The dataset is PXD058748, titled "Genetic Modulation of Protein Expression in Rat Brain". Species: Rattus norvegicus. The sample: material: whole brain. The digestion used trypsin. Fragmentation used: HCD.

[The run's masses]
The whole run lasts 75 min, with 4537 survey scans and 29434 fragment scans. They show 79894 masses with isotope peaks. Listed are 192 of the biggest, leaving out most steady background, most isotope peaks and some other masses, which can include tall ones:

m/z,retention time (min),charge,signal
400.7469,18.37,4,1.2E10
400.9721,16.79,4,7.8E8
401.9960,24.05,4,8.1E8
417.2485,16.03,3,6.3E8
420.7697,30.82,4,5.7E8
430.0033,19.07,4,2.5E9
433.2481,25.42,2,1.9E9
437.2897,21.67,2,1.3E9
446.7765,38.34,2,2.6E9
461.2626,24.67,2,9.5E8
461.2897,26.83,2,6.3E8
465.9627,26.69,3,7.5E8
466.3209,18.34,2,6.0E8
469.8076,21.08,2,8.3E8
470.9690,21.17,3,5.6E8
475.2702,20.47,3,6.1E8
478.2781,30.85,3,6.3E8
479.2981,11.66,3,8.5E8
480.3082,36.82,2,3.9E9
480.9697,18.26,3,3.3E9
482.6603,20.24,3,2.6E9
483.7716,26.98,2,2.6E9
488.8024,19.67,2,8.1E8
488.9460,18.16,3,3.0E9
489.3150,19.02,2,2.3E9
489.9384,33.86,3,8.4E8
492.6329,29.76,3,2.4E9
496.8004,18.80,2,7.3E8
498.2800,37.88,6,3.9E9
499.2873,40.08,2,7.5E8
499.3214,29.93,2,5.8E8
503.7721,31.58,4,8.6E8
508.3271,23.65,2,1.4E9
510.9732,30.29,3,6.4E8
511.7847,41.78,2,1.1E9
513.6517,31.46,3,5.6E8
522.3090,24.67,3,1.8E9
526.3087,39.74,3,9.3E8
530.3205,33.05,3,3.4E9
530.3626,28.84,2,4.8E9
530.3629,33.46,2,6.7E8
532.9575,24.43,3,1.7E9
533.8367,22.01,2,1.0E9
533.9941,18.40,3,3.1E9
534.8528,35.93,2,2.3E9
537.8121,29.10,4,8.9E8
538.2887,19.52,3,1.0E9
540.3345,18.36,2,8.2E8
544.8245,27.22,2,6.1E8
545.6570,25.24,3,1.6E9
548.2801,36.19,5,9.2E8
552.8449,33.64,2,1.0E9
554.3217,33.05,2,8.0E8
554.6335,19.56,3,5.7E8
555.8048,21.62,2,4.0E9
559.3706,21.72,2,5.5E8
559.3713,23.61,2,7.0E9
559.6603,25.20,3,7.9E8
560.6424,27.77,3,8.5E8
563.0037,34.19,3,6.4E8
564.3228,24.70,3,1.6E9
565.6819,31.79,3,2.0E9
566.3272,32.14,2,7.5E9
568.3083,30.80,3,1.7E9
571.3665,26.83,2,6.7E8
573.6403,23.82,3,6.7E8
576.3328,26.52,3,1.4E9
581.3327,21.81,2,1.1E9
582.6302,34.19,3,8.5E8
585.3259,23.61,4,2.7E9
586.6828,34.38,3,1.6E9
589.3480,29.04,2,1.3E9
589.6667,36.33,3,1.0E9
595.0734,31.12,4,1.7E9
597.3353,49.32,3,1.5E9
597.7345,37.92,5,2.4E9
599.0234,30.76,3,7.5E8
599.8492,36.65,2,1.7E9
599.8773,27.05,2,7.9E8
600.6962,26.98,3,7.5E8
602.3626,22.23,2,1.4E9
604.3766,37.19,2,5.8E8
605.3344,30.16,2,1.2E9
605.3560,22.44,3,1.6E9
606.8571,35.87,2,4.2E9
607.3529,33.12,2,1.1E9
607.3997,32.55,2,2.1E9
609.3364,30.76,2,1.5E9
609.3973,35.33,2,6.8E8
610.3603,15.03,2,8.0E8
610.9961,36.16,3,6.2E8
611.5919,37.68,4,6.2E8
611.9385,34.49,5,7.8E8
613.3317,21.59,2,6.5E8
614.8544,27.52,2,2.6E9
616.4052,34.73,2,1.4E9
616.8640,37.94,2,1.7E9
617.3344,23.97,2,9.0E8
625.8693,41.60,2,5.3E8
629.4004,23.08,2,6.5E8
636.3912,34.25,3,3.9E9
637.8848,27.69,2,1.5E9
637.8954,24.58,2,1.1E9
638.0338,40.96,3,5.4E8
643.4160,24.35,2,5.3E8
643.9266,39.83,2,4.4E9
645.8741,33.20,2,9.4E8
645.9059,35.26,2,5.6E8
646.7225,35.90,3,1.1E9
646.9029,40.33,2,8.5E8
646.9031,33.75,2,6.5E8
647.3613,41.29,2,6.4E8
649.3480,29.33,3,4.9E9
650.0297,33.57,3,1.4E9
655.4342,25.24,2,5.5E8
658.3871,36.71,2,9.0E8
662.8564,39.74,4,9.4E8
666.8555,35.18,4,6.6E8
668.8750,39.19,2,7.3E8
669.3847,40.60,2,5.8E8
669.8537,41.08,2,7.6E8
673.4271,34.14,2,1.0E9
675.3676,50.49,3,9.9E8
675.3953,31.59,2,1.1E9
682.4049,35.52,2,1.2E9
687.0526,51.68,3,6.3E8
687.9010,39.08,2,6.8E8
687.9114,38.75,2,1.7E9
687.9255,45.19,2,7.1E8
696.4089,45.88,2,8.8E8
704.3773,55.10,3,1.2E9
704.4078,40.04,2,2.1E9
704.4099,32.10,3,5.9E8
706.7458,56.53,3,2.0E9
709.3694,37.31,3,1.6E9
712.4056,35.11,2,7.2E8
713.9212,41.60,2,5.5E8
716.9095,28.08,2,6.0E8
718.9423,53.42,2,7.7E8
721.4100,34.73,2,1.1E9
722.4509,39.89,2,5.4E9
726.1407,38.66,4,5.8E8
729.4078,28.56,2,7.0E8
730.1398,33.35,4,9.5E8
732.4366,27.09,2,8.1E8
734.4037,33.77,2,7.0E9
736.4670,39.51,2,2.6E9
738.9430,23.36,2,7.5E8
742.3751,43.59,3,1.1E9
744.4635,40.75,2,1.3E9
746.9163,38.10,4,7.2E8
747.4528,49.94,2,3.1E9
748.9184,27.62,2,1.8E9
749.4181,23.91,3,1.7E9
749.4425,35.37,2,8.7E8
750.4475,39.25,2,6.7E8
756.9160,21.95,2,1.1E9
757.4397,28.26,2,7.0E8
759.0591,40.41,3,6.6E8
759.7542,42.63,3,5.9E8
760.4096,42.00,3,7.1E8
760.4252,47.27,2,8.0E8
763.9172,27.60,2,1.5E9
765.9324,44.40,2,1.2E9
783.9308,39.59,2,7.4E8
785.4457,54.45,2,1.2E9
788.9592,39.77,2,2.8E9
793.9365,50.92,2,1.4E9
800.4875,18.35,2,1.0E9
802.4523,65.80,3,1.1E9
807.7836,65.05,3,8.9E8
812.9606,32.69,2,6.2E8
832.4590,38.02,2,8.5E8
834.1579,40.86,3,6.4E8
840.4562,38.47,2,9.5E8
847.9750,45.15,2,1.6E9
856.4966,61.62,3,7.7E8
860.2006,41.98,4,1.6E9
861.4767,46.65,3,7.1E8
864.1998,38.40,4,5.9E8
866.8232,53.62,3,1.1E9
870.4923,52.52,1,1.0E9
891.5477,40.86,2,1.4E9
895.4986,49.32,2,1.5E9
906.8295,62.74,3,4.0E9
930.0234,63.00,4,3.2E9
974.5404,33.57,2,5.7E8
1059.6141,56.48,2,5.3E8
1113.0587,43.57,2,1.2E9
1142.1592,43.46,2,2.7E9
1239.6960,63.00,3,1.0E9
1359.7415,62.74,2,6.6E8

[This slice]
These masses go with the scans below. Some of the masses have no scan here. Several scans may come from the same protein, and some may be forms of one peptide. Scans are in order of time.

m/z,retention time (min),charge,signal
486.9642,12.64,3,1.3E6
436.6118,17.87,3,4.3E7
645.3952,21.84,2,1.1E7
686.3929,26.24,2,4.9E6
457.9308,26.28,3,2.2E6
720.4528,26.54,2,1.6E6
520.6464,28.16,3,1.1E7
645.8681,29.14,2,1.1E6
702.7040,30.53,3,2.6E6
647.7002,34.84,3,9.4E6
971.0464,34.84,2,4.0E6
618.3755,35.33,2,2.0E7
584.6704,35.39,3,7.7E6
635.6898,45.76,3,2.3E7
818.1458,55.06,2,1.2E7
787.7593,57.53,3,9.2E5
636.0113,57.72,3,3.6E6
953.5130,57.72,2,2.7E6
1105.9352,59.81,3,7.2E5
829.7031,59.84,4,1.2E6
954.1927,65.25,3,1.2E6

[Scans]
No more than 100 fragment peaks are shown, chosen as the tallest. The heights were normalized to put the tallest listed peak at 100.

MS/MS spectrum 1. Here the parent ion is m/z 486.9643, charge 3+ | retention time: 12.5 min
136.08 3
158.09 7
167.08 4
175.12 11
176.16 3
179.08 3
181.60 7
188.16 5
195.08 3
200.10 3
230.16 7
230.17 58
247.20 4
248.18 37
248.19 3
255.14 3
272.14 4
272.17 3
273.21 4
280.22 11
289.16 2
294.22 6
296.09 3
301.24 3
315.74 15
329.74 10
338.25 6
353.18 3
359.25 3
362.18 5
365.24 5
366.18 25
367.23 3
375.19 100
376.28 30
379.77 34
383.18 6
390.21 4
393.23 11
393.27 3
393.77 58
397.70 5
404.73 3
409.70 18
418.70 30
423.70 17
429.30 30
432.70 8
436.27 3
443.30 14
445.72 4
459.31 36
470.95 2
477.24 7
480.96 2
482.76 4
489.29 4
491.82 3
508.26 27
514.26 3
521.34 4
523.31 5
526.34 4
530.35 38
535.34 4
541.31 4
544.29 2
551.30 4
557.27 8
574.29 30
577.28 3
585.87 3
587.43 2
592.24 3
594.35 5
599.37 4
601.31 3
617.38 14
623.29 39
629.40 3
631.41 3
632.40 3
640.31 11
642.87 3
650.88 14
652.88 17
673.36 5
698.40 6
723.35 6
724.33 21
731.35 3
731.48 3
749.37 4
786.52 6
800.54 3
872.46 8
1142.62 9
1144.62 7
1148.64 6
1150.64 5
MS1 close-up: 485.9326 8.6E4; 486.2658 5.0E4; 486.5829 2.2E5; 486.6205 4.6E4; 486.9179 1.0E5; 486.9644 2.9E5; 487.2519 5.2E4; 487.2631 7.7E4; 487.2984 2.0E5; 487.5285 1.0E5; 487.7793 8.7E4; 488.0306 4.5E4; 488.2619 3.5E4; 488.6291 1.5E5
Ions assigned:
y1-NH3: 158.09
y1: 175.12
tag ion: 230.17
y3-NH3: 272.14
y3: 289.16
b1^2+: 294.22
b2^2+: 329.74
y4: 390.21
b3^2+: 393.77
b4^2+: 443.30
y5: 477.24
precursor-H2O^3+: 480.96
b5^2+: 491.82
b6-H2O^2+: 526.34
b6^2+: 535.34
y6-NH3: 557.27
y6: 574.29
b7^2+: 585.87
b1: 587.43
y7: 673.36
b3: 786.52
y9: 872.46
Plausible peptides:
#1 (tmt)-K(tmt)AQVPSTGGR 99%
Source protein: Ubiquitin carboxyl-terminal hydrolase (Usp20, A6JU13)

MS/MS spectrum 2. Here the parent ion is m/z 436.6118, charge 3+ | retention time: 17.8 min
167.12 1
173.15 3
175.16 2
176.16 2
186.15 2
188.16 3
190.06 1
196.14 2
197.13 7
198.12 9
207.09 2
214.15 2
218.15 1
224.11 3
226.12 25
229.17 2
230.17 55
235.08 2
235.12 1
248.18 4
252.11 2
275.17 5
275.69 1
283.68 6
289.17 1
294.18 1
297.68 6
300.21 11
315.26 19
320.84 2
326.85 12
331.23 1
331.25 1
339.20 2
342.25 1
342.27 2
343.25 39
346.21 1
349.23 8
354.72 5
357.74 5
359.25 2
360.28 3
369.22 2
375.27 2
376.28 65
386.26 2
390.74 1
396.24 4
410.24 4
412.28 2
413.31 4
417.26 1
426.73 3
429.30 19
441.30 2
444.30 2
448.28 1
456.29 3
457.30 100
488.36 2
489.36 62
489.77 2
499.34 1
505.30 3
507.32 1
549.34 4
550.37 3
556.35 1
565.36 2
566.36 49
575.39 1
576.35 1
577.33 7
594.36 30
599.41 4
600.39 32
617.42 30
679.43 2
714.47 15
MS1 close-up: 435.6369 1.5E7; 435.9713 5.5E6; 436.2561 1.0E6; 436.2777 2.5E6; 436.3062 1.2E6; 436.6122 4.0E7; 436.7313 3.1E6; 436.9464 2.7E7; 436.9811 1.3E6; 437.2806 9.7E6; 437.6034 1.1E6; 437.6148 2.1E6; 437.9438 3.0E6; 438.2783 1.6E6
Ions assigned:
internal PQ-CO: 198.12
internal NH-CO: 224.11
internal PQ: 226.12
tag ion: 230.17
internal HP: 235.12
internal NH: 252.11
b3-NH3^2+: 289.17
b3^2+: 297.68
a1: 315.26
internal PQI: 339.20
b1: 343.25
b4^2+: 346.21
y4-NH3^2+: 349.23
y4^2+: 357.74
y1-NH3: 359.25
y1: 376.28
b5^2+: 410.24
a2: 429.30
b2: 457.30
y2: 489.36
a3: 566.36
b3-H2O: 576.35
b3-NH3: 577.33
b3: 594.36
y3-H2O: 599.41
y3-NH3: 600.39
y3: 617.42
y4: 714.47
Plausible peptides:
#1 (tmt)-INHPQIK(tmt) 99%
Source protein: Interactor protein for cytohesin exchange factors 1 (Ipcef1, Q80VL0)

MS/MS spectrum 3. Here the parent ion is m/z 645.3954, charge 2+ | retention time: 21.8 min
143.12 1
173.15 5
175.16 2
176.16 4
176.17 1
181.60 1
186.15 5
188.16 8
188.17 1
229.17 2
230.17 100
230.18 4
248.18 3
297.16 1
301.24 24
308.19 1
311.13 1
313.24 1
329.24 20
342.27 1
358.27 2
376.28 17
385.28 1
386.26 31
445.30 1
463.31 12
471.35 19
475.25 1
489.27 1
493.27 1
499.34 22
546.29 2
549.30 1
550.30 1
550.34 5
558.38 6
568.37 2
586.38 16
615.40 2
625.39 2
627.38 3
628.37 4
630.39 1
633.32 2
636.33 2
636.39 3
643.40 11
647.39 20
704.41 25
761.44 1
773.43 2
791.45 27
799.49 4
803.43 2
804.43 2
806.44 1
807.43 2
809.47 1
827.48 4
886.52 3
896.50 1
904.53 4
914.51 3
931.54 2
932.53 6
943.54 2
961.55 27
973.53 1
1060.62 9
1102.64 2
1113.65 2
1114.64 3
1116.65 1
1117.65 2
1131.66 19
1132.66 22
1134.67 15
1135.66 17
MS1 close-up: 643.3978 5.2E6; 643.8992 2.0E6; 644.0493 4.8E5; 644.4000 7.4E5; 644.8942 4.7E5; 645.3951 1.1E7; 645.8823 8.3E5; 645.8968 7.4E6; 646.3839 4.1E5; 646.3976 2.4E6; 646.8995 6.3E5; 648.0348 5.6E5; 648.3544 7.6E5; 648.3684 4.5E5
Ions assigned:
tag ion: 230.17
a1: 301.24
b1: 329.24
a2: 358.27
y1: 376.28
b2: 386.26
y2-H2O: 445.30
y2: 463.31
a3: 471.35
b3: 499.34
y3: 550.34
a4: 558.38
b4-H2O: 568.37
b4: 586.38
a5: 615.40
b5-H2O: 625.39
precursor-H2O^2+: 636.39
b5: 643.40
y4: 647.39
y5: 704.41
y6-H2O: 773.43
y6: 791.45
a7: 799.49
b7-H2O: 809.47
b7: 827.48
y7-H2O: 886.52
b8-H2O: 896.50
y7: 904.53
b8: 914.51
y8-H2O: 943.54
y8: 961.55
Plausible peptides:
#1 (tmt)-VGLSGPSSK(tmt) 99%
Source protein: Host cell factor 1 (Hcfc1, D3ZN95)

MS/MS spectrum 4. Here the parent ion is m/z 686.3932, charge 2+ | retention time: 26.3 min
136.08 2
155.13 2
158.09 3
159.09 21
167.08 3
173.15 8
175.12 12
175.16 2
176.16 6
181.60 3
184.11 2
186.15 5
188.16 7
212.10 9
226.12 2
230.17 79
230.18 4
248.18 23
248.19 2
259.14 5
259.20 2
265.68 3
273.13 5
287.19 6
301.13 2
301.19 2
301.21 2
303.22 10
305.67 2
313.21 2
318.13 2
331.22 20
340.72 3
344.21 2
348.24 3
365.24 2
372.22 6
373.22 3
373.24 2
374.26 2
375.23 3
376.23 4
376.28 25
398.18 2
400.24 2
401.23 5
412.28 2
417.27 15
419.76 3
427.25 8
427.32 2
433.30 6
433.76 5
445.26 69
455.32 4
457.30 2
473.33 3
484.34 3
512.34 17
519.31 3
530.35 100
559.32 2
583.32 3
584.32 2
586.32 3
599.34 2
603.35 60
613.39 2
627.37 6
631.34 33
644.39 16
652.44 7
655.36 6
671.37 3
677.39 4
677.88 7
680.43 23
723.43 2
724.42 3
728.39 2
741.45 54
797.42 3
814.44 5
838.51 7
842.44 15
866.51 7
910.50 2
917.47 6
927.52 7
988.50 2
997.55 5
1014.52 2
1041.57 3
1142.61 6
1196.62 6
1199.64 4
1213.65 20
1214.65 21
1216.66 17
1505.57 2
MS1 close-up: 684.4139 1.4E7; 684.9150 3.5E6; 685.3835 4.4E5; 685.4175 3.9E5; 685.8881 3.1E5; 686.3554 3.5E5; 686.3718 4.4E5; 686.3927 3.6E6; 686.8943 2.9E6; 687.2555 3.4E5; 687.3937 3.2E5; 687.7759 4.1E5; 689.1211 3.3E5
Ions assigned:
immonium W: 159.09
internal PN-CO: 184.11
internal PN: 212.10
tag ion: 230.17
internal NW-CO: 273.13
internal NW: 301.13
a1: 303.22
b1: 331.22
y1: 376.28
internal NWP: 398.18
a2: 417.27
b2-H2O: 427.25
y2: 433.30
b2: 445.26
y3-H2O: 512.34
y3: 530.35
a3: 603.35
y4-NH3: 627.37
b3: 631.34
y4: 644.39
precursor-H2O^2+: 677.39
precursor-NH3^2+: 677.88
y5-NH3: 724.42
b4: 728.39
y5: 741.45
a5: 814.44
b5: 842.44
y6-NH3: 910.50
y6: 927.52
y7: 1041.57
Plausible peptides:
#1 (tmt)-TNWPNPGK(tmt) 99%
Source protein: RAD50-interacting protein 1 (Rint1, A0A8I5ZVY6)

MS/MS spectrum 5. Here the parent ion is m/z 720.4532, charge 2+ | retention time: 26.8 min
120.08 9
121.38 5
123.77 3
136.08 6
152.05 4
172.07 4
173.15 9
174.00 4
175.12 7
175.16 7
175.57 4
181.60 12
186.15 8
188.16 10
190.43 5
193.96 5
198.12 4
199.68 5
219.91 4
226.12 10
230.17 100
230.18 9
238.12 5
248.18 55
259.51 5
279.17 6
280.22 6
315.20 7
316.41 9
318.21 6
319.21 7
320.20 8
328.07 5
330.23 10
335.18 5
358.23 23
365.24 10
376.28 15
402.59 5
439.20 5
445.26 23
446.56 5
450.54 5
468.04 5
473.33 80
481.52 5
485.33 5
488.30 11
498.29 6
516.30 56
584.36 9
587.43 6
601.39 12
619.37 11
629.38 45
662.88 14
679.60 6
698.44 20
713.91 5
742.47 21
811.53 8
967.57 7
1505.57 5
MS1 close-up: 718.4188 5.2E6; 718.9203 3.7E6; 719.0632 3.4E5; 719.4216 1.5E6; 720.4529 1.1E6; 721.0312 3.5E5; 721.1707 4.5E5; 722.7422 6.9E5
Ions assigned:
internal PQ-CO: 198.12
internal PQ: 226.12
tag ion: 230.17
a1: 330.23
b1: 358.23
y1: 376.28
b2: 445.26
y2: 473.33
a3: 488.30
b3-H2O: 498.29
b3: 516.30
y3-NH3: 584.36
y3: 601.39
b4: 629.38
y4: 698.44
b5: 742.47
y5: 811.53
b7: 967.57
Plausible peptides:
#1 (tmt)-QSAILPQPK(tmt) 99%
Source protein: Protein SET (Set, Q63945)

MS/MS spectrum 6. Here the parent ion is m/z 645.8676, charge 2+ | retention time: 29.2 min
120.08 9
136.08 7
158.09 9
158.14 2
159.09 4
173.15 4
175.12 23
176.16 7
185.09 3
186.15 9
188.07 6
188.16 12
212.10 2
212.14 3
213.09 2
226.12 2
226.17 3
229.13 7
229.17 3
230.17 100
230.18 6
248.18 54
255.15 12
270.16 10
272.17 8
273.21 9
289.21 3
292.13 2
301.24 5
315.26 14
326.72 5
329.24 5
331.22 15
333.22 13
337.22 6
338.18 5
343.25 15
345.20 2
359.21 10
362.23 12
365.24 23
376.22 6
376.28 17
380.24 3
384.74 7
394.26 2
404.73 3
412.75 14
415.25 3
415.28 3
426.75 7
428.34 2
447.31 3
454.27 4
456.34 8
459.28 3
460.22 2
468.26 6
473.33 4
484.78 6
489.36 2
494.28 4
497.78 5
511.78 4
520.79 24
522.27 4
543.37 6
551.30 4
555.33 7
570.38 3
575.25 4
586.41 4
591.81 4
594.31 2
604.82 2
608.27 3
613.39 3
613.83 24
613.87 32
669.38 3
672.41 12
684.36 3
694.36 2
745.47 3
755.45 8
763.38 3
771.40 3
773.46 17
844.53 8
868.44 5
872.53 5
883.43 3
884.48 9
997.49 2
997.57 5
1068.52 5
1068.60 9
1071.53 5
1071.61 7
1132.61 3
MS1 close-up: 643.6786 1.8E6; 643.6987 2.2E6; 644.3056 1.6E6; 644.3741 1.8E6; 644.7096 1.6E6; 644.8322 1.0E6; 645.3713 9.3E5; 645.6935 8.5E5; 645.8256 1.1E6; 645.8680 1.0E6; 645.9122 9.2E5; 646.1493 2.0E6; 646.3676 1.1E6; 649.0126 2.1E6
Ions assigned:
y1-NH3: 158.09
y1: 175.12
tag ion: 230.17
y2-NH3: 255.15
y2: 272.17
a1: 315.26
b1: 343.25
a2: 428.34
b2: 456.34
b3: 543.37
y5-CH4SO: 555.33
precursor-CH4SO^2+: 613.87
b4: 672.41
y6-CH4SO: 684.36
a5: 745.47
b5-H2O: 755.45
y7-CH4SO: 771.40
b5: 773.46
a6: 844.53
b6: 872.53
y8-CH4SO: 884.48
Plausible peptides:
#1 (tmt)-LLSETVM(ox)PR 99%
Source protein: Catenin alpha-2 (Ctnna2, A0ABK0LEF9)

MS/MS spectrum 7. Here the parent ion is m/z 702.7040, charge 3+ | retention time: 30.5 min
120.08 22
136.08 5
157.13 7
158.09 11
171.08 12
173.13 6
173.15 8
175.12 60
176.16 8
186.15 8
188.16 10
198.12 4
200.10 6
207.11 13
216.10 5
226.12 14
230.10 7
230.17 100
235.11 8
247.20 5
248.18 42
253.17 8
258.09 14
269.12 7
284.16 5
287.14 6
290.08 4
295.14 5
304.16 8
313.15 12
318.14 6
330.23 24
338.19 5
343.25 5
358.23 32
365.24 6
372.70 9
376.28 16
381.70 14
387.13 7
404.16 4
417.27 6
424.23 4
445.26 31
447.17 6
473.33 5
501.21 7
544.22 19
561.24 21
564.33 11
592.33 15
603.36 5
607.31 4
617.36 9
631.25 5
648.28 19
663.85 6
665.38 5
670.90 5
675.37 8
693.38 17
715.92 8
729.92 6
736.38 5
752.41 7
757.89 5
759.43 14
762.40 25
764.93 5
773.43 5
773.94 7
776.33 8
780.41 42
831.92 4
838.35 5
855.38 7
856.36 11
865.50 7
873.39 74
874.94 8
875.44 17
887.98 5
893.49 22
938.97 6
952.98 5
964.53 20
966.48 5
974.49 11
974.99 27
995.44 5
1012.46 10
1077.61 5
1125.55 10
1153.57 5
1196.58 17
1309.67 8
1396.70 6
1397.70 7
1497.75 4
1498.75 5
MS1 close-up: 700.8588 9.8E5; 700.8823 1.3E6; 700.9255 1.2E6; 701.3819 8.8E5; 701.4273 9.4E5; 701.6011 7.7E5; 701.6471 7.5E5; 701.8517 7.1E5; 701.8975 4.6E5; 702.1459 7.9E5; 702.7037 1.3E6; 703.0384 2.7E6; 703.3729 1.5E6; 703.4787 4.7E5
Ions assigned:
immonium F: 120.08
y1-NH3: 158.09
y1: 175.12
internal PQ-CO: 198.12
internal SF-CO: 207.11
internal QS: 216.10
internal PQ: 226.12
internal PC(cam)-CO: 230.10
tag ion: 230.17
internal SF: 235.11
internal PC(cam): 258.09
y2-NH3: 287.14
internal C(cam)E: 290.08
internal PQS-H2O: 295.14
y2: 304.16
internal PQS: 313.15
a1: 330.23
b1: 358.23
internal PC(cam)E: 387.13
a2: 417.27
b2: 445.26
y3-NH3: 447.17
y4-NH3: 544.22
y4: 561.24
a3: 564.33
b3: 592.33
y10^2+: 607.31
b9^2+: 617.36
y5-NH3: 631.25
y5: 648.28
y11^2+: 663.85
a4: 665.38
b4-H2O: 675.37
b4: 693.38
b11^2+: 729.92
a5: 752.41
y13^2+: 757.89
b5-H2O: 762.40
b12^2+: 773.43
b12^2+ iso1: 773.94
y6: 776.33
b5: 780.41
y7-H2O: 855.38
y7-NH3: 856.36
a6: 865.50
y7: 873.39
y15^2+: 874.94
y15^2+ iso1: 875.44
b6: 893.49
b7: 964.53
y8-NH3: 1012.46
b8: 1077.61
y9-NH3: 1125.55
y10-NH3: 1196.58
y11-NH3: 1309.67
y12-NH3: 1396.70
y12-NH3 iso1: 1397.70
y13-NH3: 1497.75
y13-NH3 iso1: 1498.75
Plausible peptides:
#1 (tmt)-QSFTSLALRPQSPC(cam)ER 99%
Source protein: Isoform 2 of Ankyrin-3 (Ank3, O70511-2) (or a close relative)

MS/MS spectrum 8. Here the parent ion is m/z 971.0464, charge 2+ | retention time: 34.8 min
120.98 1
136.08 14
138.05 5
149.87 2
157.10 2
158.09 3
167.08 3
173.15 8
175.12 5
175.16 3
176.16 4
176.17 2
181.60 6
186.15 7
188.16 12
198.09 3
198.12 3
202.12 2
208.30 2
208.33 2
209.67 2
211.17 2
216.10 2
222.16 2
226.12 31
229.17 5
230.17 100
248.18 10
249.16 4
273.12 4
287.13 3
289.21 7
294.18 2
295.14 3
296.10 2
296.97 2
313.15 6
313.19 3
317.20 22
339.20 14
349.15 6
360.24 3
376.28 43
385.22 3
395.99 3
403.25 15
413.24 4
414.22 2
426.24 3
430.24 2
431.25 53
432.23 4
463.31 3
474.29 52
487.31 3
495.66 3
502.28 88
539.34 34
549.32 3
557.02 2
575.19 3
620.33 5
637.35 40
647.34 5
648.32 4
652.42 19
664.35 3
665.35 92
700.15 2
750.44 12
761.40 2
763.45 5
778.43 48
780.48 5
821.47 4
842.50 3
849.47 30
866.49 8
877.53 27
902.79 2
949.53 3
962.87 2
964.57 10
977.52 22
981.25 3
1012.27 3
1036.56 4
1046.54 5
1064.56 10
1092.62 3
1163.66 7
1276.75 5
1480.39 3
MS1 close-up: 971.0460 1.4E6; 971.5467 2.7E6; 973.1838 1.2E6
Ions assigned:
immonium Y: 136.08
internal QS-H2O: 198.09
internal PQ-CO: 198.12
internal QS: 216.10
internal PQ: 226.12
tag ion: 230.17
internal AQS: 287.13
a1: 289.21
internal QSP-H2O: 295.14
internal QSP: 313.15
internal LAQ: 313.19
b1: 317.20
internal PQL: 339.20
internal NAY: 349.15
y1: 376.28
a2: 403.25
b2-H2O: 413.24
b2-NH3: 414.22
internal SPQL: 426.24
b2: 431.25
a3: 474.29
b3: 502.28
y2: 539.34
a4: 637.35
b4-H2O: 647.34
b4-NH3: 648.32
y3: 652.42
b4: 665.35
a5: 750.44
b5-NH3: 761.40
y4-NH3: 763.45
b5: 778.43
y4: 780.48
a6: 821.47
b6: 849.47
y5: 877.53
a7: 949.53
y6: 964.57
b7: 977.52
a8: 1036.56
b8-H2O: 1046.54
b8: 1064.56
y7: 1092.62
y8: 1163.66
y9: 1276.75
Plausible peptides:
#1 (tmt)-SNAYLAQSPQLYK(tmt) 99%
Source protein: Aspartate--tRNA ligase, cytoplasmic (Dars1, P15178)

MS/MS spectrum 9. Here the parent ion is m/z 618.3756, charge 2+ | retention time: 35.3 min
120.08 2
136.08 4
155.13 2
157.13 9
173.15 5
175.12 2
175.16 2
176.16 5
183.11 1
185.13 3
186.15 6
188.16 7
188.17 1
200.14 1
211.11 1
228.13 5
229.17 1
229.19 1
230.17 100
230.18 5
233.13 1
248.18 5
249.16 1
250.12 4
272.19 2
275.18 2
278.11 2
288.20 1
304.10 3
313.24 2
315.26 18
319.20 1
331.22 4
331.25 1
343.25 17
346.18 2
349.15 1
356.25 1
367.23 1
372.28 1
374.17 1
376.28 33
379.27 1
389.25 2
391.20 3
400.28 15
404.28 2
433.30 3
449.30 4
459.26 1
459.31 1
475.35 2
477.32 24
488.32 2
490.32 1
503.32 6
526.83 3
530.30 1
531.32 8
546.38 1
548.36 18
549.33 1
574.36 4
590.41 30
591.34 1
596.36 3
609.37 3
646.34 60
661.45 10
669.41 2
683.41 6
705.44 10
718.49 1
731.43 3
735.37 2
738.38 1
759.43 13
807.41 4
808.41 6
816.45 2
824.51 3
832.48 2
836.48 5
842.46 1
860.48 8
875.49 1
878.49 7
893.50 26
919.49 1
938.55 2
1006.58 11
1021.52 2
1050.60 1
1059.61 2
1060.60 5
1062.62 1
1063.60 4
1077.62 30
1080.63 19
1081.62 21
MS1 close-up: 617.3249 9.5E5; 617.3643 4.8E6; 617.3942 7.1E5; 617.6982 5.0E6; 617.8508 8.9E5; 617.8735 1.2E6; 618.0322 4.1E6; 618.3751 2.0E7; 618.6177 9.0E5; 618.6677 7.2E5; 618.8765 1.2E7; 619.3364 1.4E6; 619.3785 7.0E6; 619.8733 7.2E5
Ions assigned:
tag ion: 230.17
internal GMD: 304.10
a1: 315.26
b1: 343.25
a2: 372.28
y1: 376.28
b2: 400.28
y2-H2O: 459.31
y2: 477.32
a3: 503.32
b3: 531.32
y3: 590.41
precursor-H2O^2+: 609.37
b4: 646.34
y4: 705.44
a5: 731.43
b5: 759.43
a6: 832.48
y5: 836.48
b6-H2O: 842.46
b6: 860.48
y6-H2O: 875.49
y6: 893.50
Plausible peptides:
#1 (tmt)-LGMDLTK(tmt) 99%
Source protein: Oxysterol-binding protein (Osbpl10, F1LWM8)

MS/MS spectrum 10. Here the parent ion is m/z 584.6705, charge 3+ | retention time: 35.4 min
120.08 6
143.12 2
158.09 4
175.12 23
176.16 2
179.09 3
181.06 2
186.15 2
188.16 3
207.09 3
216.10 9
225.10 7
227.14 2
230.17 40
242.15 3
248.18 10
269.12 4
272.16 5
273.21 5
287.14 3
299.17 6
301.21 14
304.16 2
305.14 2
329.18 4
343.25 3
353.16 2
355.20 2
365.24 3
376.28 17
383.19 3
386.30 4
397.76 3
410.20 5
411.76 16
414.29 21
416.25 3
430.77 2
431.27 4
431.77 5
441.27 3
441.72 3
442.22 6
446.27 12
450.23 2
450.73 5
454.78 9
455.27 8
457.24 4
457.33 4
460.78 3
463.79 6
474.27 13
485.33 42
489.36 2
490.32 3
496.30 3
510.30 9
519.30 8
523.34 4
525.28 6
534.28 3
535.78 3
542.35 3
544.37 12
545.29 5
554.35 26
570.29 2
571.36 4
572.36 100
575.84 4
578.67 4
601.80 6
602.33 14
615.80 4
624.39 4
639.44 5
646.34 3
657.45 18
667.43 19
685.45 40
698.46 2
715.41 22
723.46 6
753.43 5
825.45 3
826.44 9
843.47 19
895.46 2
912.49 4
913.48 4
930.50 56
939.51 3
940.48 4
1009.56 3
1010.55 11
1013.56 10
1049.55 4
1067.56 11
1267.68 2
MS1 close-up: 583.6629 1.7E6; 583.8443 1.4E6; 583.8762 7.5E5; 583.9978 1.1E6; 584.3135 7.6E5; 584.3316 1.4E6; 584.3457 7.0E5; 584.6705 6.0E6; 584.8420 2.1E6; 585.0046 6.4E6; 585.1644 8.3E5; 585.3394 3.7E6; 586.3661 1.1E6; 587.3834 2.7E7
Ions assigned:
y1-NH3: 158.09
y1: 175.12
internal HS-H2O: 207.09
internal SQ: 216.10
internal HS: 225.10
tag ion: 230.17
internal QL: 242.15
internal LAS: 272.16
a1: 273.21
y2-NH3: 287.14
internal LQG: 299.17
b1: 301.21
y2: 304.16
internal SQL: 329.18
internal HSQ: 353.16
a2: 386.30
b6^2+: 411.76
b2: 414.29
b7-H2O^2+: 446.27
b7^2+: 455.27
y4-NH3: 457.24
a3: 457.33
y4: 474.27
b3: 485.33
b8-H2O^2+: 510.30
b8^2+: 519.30
y9-H2O^2+: 525.28
y9^2+: 534.28
a4: 544.37
b4-H2O: 554.35
b4: 572.36
b9^2+: 575.84
precursor-H2O^3+: 578.67
y5: 602.33
a5: 657.45
b5-H2O: 667.43
b5: 685.45
y6: 715.41
y7-H2O: 825.45
y7-NH3: 826.44
y7: 843.47
y8-H2O: 912.49
y8-NH3: 913.48
y8: 930.50
y9-H2O: 1049.55
y9: 1067.56
y11: 1267.68
Plausible peptides:
#1 (tmt)-ALASIHSQLQGLER 99%
Source protein: Protein tweety homolog 1 (Ttyh1, P0C5X8)

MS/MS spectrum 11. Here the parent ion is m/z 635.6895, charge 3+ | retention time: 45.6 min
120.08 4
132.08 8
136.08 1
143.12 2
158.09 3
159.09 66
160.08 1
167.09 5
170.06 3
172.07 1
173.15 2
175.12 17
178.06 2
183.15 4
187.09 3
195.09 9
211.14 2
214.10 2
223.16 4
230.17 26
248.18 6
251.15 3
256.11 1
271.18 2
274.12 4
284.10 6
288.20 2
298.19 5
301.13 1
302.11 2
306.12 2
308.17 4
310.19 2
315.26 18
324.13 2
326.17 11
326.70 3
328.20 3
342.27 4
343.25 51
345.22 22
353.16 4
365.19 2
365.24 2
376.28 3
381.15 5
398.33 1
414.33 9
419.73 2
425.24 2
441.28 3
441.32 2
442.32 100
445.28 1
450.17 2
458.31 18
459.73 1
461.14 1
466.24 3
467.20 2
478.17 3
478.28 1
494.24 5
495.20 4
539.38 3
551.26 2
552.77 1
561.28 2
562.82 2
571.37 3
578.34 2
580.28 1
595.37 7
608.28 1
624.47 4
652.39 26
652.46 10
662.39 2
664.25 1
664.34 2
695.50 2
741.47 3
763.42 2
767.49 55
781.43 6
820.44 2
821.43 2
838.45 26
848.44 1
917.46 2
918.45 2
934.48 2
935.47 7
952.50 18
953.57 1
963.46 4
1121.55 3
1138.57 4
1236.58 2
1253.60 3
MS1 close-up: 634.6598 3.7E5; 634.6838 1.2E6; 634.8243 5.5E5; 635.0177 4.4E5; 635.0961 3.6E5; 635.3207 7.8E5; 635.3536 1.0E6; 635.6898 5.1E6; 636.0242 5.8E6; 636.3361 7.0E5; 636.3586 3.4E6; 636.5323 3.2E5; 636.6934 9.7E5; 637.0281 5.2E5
Ions assigned:
y1-NH3: 158.09
immonium W: 159.09
internal GH-CO: 167.09
internal NG: 172.07
y1: 175.12
internal PL-CO: 183.15
internal GH: 195.09
internal PL: 211.14
internal HI-CO: 223.16
tag ion: 230.17
internal HI: 251.15
y2-NH3: 271.18
internal DW-CO: 274.12
y2: 288.20
y5^2+: 298.19
internal WN: 301.13
internal DW: 302.11
internal EGH-H2O: 306.12
internal GHI: 308.17
a1: 315.26
internal EGH: 324.13
internal PLD: 326.17
y6^2+: 326.70
y3-NH3: 328.20
b1: 343.25
y3: 345.22
internal GHIG: 365.19
internal GEGH: 381.15
a2: 414.33
y8^2+: 419.73
internal VPLD: 425.24
y4-NH3: 441.28
b2: 442.32
y4: 458.31
b3: 539.38
y10-NH3^2+: 561.28
y5-NH3: 578.34
y5: 595.37
a4: 624.47
y6: 652.39
b4: 652.46
y7-H2O: 763.42
b5: 767.49
y7: 781.43
y8-H2O: 820.44
y8-NH3: 821.43
y8: 838.45
y9-H2O: 934.48
y9-NH3: 935.47
y9: 952.50
b6: 953.57
y10-NH3: 1121.55
y10: 1138.57
y11-NH3: 1236.58
y11: 1253.60
Plausible peptides:
#1 (tmt)-IVPLDWNGEGHIGLR 99%
Source protein: Contactin associated protein 2 (Cntnap2, A0A8I6GH02)

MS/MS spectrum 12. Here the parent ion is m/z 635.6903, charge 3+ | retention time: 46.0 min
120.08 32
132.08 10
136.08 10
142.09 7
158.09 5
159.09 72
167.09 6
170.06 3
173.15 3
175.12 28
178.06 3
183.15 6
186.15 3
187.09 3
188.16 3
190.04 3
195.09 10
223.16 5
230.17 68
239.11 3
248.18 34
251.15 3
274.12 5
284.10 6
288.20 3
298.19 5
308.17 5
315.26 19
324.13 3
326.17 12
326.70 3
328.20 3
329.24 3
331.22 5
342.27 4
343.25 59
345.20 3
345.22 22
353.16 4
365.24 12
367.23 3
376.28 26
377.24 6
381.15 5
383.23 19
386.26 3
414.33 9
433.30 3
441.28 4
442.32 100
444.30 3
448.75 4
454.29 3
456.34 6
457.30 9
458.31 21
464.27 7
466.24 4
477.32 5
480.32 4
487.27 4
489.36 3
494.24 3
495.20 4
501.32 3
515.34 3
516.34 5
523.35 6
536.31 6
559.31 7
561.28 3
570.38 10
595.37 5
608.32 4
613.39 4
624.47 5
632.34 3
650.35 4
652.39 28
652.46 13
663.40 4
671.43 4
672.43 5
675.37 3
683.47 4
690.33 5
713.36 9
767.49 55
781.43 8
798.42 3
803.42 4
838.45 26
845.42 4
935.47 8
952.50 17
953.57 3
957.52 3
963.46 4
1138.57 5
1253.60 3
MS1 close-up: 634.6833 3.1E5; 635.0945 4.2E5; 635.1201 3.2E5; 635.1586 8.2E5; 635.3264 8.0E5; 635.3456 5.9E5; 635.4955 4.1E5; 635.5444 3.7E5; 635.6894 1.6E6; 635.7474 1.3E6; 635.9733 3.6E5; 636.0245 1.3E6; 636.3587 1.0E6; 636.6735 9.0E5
Same precursor as scan 11 and at about the same time. Shared peaks include scan 11's y5^2+, y6, y6^2+, y7, y8, y9, y10 and y11.
Ions assigned:
y1-NH3: 158.09
immonium W: 159.09
internal GH-CO: 167.09
y1: 175.12
internal GH: 195.09
internal HI-CO: 223.16
tag ion: 230.17
internal HI: 251.15
y2: 288.20
y5^2+: 298.19
internal GHI: 308.17
a1: 315.26
internal EGH: 324.13
internal PLD: 326.17
y6^2+: 326.70
y3-NH3: 328.20
b1: 343.25
y3: 345.22
internal GEGH: 381.15
a2: 414.33
y4-NH3: 441.28
b2: 442.32
y4: 458.31
y10-NH3^2+: 561.28
y5: 595.37
a4: 624.47
y6: 652.39
b4: 652.46
b5: 767.49
y7: 781.43
y8: 838.45
y9-NH3: 935.47
y9: 952.50
b6: 953.57
y10: 1138.57
y11: 1253.60
Plausible peptides:
#1 (tmt)-IVPLDWNGEGHIGLR 99%
Source protein: Contactin associated protein 2 (Cntnap2, A0A8I6GH02)

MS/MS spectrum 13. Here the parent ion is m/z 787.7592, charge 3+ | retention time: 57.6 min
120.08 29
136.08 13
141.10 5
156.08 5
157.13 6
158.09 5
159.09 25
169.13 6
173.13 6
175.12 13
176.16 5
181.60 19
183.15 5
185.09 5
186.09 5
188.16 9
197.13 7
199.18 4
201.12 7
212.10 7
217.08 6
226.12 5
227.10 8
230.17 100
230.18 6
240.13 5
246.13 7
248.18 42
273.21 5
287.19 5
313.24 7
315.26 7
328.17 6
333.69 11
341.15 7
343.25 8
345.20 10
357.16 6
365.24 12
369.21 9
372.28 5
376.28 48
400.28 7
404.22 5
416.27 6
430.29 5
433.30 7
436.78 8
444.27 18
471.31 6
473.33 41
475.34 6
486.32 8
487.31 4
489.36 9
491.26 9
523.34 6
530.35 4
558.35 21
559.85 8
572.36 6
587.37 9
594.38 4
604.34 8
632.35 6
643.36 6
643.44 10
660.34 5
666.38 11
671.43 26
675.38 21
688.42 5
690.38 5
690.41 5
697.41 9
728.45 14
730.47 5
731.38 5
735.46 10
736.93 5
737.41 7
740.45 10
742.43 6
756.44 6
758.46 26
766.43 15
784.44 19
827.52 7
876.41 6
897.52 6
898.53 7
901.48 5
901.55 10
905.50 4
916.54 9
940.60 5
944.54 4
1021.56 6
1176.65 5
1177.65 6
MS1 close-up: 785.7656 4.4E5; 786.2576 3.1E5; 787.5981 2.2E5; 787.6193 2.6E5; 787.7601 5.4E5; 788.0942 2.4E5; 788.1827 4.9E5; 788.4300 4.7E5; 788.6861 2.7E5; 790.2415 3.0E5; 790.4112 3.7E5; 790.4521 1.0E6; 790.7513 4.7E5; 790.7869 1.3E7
Ions assigned:
y1-NH3: 158.09
immonium W: 159.09
y1: 175.12
tag ion: 230.17
b1: 287.19
a2: 372.28
b2: 400.28
y3: 404.22
y4: 491.26
a4: 530.35
b4: 558.35
y5: 604.34
a5: 643.44
b5: 671.43
y6: 675.38
a6: 730.47
b6-H2O: 740.45
b6: 758.46
y8: 901.55
a7: 916.54
b7: 944.54
Plausible peptides:
#1 (tmt)-GLGTLSWTDDGQLLALSTQR 99%
Source protein: WD repeat-containing protein 19 (Wdr19, F1LV01)

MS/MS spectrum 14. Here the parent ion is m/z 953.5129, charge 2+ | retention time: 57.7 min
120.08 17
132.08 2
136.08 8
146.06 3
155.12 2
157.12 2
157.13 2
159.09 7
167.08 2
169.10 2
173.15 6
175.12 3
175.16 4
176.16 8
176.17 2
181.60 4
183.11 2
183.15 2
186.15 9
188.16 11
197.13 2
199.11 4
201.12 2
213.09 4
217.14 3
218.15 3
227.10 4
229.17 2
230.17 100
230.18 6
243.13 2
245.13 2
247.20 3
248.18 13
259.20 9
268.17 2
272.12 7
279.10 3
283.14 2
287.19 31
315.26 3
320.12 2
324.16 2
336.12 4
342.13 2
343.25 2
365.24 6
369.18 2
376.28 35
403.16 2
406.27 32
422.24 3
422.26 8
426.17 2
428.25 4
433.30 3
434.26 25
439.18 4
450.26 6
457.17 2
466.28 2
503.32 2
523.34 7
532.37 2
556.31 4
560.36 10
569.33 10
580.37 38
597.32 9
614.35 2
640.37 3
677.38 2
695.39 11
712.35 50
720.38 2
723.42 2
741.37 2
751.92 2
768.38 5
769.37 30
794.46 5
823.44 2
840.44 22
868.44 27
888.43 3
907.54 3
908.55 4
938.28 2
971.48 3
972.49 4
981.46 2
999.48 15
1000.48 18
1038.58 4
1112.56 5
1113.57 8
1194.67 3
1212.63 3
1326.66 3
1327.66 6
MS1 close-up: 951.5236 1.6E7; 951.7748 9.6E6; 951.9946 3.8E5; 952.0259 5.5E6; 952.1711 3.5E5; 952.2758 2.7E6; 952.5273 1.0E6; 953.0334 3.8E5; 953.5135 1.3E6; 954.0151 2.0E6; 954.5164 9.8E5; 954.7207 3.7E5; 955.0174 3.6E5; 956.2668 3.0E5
Ions assigned:
immonium F: 120.08
immonium Y: 136.08
internal ML-CO: 217.14
tag ion: 230.17
internal ML: 245.13
a1: 259.20
internal DGV: 272.12
internal YD: 279.10
b1: 287.19
internal DGF: 320.12
internal YDG: 336.12
y1: 376.28
internal DGVM: 403.16
a2: 406.27
internal FYD: 426.17
b2: 434.26
y2: 523.34
y8^2+: 569.33
y3: 580.37
b3: 597.32
y4-H2O: 677.38
y4: 695.39
b4: 712.35
a5: 741.37
b5: 769.37
y5: 794.46
a6: 840.44
b6: 868.44
y6: 907.54
a7: 971.48
b7-H2O: 981.46
b7: 999.48
b7 iso1: 1000.48
y7: 1038.58
b8: 1112.56
y9: 1194.67
b10: 1326.66
Plausible peptides:
#1 (tmt)-GFYDGVMLVDGFK(tmt) 99%
Source protein: Leucine--tRNA ligase, cytoplasmic (Lars1, Q5PPJ6)

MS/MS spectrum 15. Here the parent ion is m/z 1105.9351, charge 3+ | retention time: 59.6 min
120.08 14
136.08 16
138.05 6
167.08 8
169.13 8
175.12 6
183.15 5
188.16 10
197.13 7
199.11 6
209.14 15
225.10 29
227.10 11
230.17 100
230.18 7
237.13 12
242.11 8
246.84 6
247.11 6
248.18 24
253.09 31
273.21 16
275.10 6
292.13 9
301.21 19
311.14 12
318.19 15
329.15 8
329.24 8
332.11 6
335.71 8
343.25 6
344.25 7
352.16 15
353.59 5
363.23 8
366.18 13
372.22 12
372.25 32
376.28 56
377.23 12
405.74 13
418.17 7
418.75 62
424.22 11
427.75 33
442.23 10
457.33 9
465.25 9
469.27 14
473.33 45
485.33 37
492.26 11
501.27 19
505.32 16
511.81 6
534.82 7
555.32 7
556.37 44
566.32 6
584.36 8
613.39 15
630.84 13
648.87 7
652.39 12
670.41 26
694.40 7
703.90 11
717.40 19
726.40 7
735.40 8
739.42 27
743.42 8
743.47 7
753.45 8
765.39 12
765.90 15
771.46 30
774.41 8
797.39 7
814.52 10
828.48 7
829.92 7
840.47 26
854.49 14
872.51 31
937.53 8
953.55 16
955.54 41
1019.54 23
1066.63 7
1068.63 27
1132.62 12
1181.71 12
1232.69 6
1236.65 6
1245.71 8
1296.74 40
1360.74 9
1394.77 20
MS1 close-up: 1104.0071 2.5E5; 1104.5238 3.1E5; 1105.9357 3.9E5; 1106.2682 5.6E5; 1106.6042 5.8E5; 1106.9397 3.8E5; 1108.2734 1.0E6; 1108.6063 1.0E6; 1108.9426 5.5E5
Ions assigned:
immonium F: 120.08
tag ion: 230.17
internal PGS: 242.11
a1: 273.21
b1: 301.21
internal PGSS: 329.15
a2: 344.25
internal DHV: 352.16
internal IDH: 366.18
b2: 372.25
y1: 376.28
internal PGSSL: 442.23
a3: 457.33
internal IDHV: 465.25
b3: 485.33
y2: 505.32
internal PGSSLL: 555.32
b4: 556.37
b5: 613.39
y3: 652.39
b6: 670.41
y4: 739.42
a7: 743.47
b7-H2O: 753.45
b7: 771.46
y5: 840.47
b8-H2O: 854.49
b8: 872.51
y6: 953.55
b9-CH4SO: 955.54
b9: 1019.54
y7: 1066.63
b10-CH4SO: 1068.63
b10: 1132.62
b11-CH4SO: 1181.71
b11: 1245.71
b12-CH4SO: 1296.74
b12: 1360.74
y11: 1394.77
Plausible peptides:
#1 (tmt)-AALAGGTTM(ox)IIDHVVPEPGSSLLTSFEK(tmt) 99%
Source protein: Dihydropyrimidinase-related protein 1 (Crmp1, Q62950)

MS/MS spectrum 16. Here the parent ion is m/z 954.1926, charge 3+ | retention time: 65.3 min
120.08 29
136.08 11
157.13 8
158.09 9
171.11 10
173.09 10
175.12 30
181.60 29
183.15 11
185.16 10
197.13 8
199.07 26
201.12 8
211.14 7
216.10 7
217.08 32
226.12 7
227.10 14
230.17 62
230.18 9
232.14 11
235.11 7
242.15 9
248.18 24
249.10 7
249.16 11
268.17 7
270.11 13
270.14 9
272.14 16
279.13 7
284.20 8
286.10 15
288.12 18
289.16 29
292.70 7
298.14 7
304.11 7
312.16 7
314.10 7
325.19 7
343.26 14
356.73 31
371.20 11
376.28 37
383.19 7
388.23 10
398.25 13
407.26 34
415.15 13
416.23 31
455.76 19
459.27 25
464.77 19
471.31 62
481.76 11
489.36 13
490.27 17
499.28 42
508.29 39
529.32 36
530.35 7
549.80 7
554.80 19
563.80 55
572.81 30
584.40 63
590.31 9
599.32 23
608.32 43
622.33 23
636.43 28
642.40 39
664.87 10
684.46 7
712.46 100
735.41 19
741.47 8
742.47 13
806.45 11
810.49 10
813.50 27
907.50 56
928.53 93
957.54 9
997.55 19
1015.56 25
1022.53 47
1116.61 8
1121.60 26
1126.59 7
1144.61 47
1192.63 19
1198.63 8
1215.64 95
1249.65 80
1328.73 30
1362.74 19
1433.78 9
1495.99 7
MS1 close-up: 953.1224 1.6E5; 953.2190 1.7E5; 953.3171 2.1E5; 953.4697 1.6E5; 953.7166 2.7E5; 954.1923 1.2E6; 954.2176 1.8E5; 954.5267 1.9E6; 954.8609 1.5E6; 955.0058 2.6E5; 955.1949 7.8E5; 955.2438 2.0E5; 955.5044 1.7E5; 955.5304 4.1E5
Ions assigned:
immonium Y: 136.08
y1-NH3: 158.09
internal VA: 171.11
internal TA: 173.09
y1: 175.12
internal TD-H2O: 199.07
internal TD: 217.08
tag ion: 230.17
y2: 232.14
internal YA: 235.11
internal QL: 242.15
internal SEA-H2O: 270.11
y3-NH3: 272.14
internal ALV: 284.20
internal TDS-H2O: 286.10
internal SEA: 288.12
y3: 289.16
internal TDS: 304.11
b1: 343.26
y4-NH3: 371.20
y4: 388.23
y5: 459.27
b2: 471.31
b3: 584.40
y6: 622.33
a4: 684.46
b4: 712.46
y7: 735.41
y8: 806.45
b5: 813.50
y9: 907.50
b6: 928.53
b7-H2O: 997.55
b7: 1015.56
y10: 1022.53
a8: 1116.61
y11: 1121.60
b8-H2O: 1126.59
b8: 1144.61
y12: 1192.63
b9: 1215.64
y13: 1249.65
b10: 1328.73
y14: 1362.74
y15: 1433.78
Plausible peptides:
#1 (tmt)-LQLQTDSEALVALGAVDTALYAVGGR 99%
Source protein: Complement C4 (C4, P08649)

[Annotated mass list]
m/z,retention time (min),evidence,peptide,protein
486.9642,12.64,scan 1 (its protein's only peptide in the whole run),(tmt)-K(tmt)AQVPSTGGR,Usp20 (rests on one peptide)
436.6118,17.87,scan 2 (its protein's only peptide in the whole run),(tmt)-INHPQIK(tmt),Ipcef1 (rests on one peptide)
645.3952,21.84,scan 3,(tmt)-VGLSGPSSK(tmt),Hcfc1
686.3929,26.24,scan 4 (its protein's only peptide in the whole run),(tmt)-TNWPNPGK(tmt),Rint1 (rests on one peptide)
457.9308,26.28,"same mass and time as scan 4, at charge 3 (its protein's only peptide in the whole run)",(tmt)-TNWPNPGK(tmt),Rint1 (rests on one peptide)
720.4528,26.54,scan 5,(tmt)-QSAILPQPK(tmt),Set
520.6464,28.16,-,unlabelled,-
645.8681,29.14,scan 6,(tmt)-LLSETVM(ox)PR,Ctnna2
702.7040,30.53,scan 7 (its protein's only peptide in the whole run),(tmt)-QSFTSLALRPQSPC(cam)ER,Ank3 (or a close relative) (rests on one peptide)
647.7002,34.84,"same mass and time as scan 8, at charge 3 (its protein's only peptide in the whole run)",(tmt)-SNAYLAQSPQLYK(tmt),Dars1 (rests on one peptide)
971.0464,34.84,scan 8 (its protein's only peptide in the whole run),(tmt)-SNAYLAQSPQLYK(tmt),Dars1 (rests on one peptide)
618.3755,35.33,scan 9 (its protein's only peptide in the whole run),(tmt)-LGMDLTK(tmt),Osbpl10 (rests on one peptide)
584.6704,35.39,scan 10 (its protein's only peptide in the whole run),(tmt)-ALASIHSQLQGLER,Ttyh1 (rests on one peptide)
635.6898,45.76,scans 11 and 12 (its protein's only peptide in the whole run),(tmt)-IVPLDWNGEGHIGLR,Cntnap2 (rests on one peptide)
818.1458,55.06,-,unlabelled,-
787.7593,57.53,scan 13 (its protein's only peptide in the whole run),(tmt)-GLGTLSWTDDGQLLALSTQR,Wdr19 (rests on one peptide)
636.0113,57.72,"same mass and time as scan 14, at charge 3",(tmt)-GFYDGVMLVDGFK(tmt),Lars1
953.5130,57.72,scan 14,(tmt)-GFYDGVMLVDGFK(tmt),Lars1
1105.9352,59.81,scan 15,(tmt)-AALAGGTTM(ox)IIDHVVPEPGSSLLTSFEK(tmt),Crmp1
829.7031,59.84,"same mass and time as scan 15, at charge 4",(tmt)-AALAGGTTM(ox)IIDHVVPEPGSSLLTSFEK(tmt),Crmp1
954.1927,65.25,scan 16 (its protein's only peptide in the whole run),(tmt)-LQLQTDSEALVALGAVDTALYAVGGR,C4 (rests on one peptide)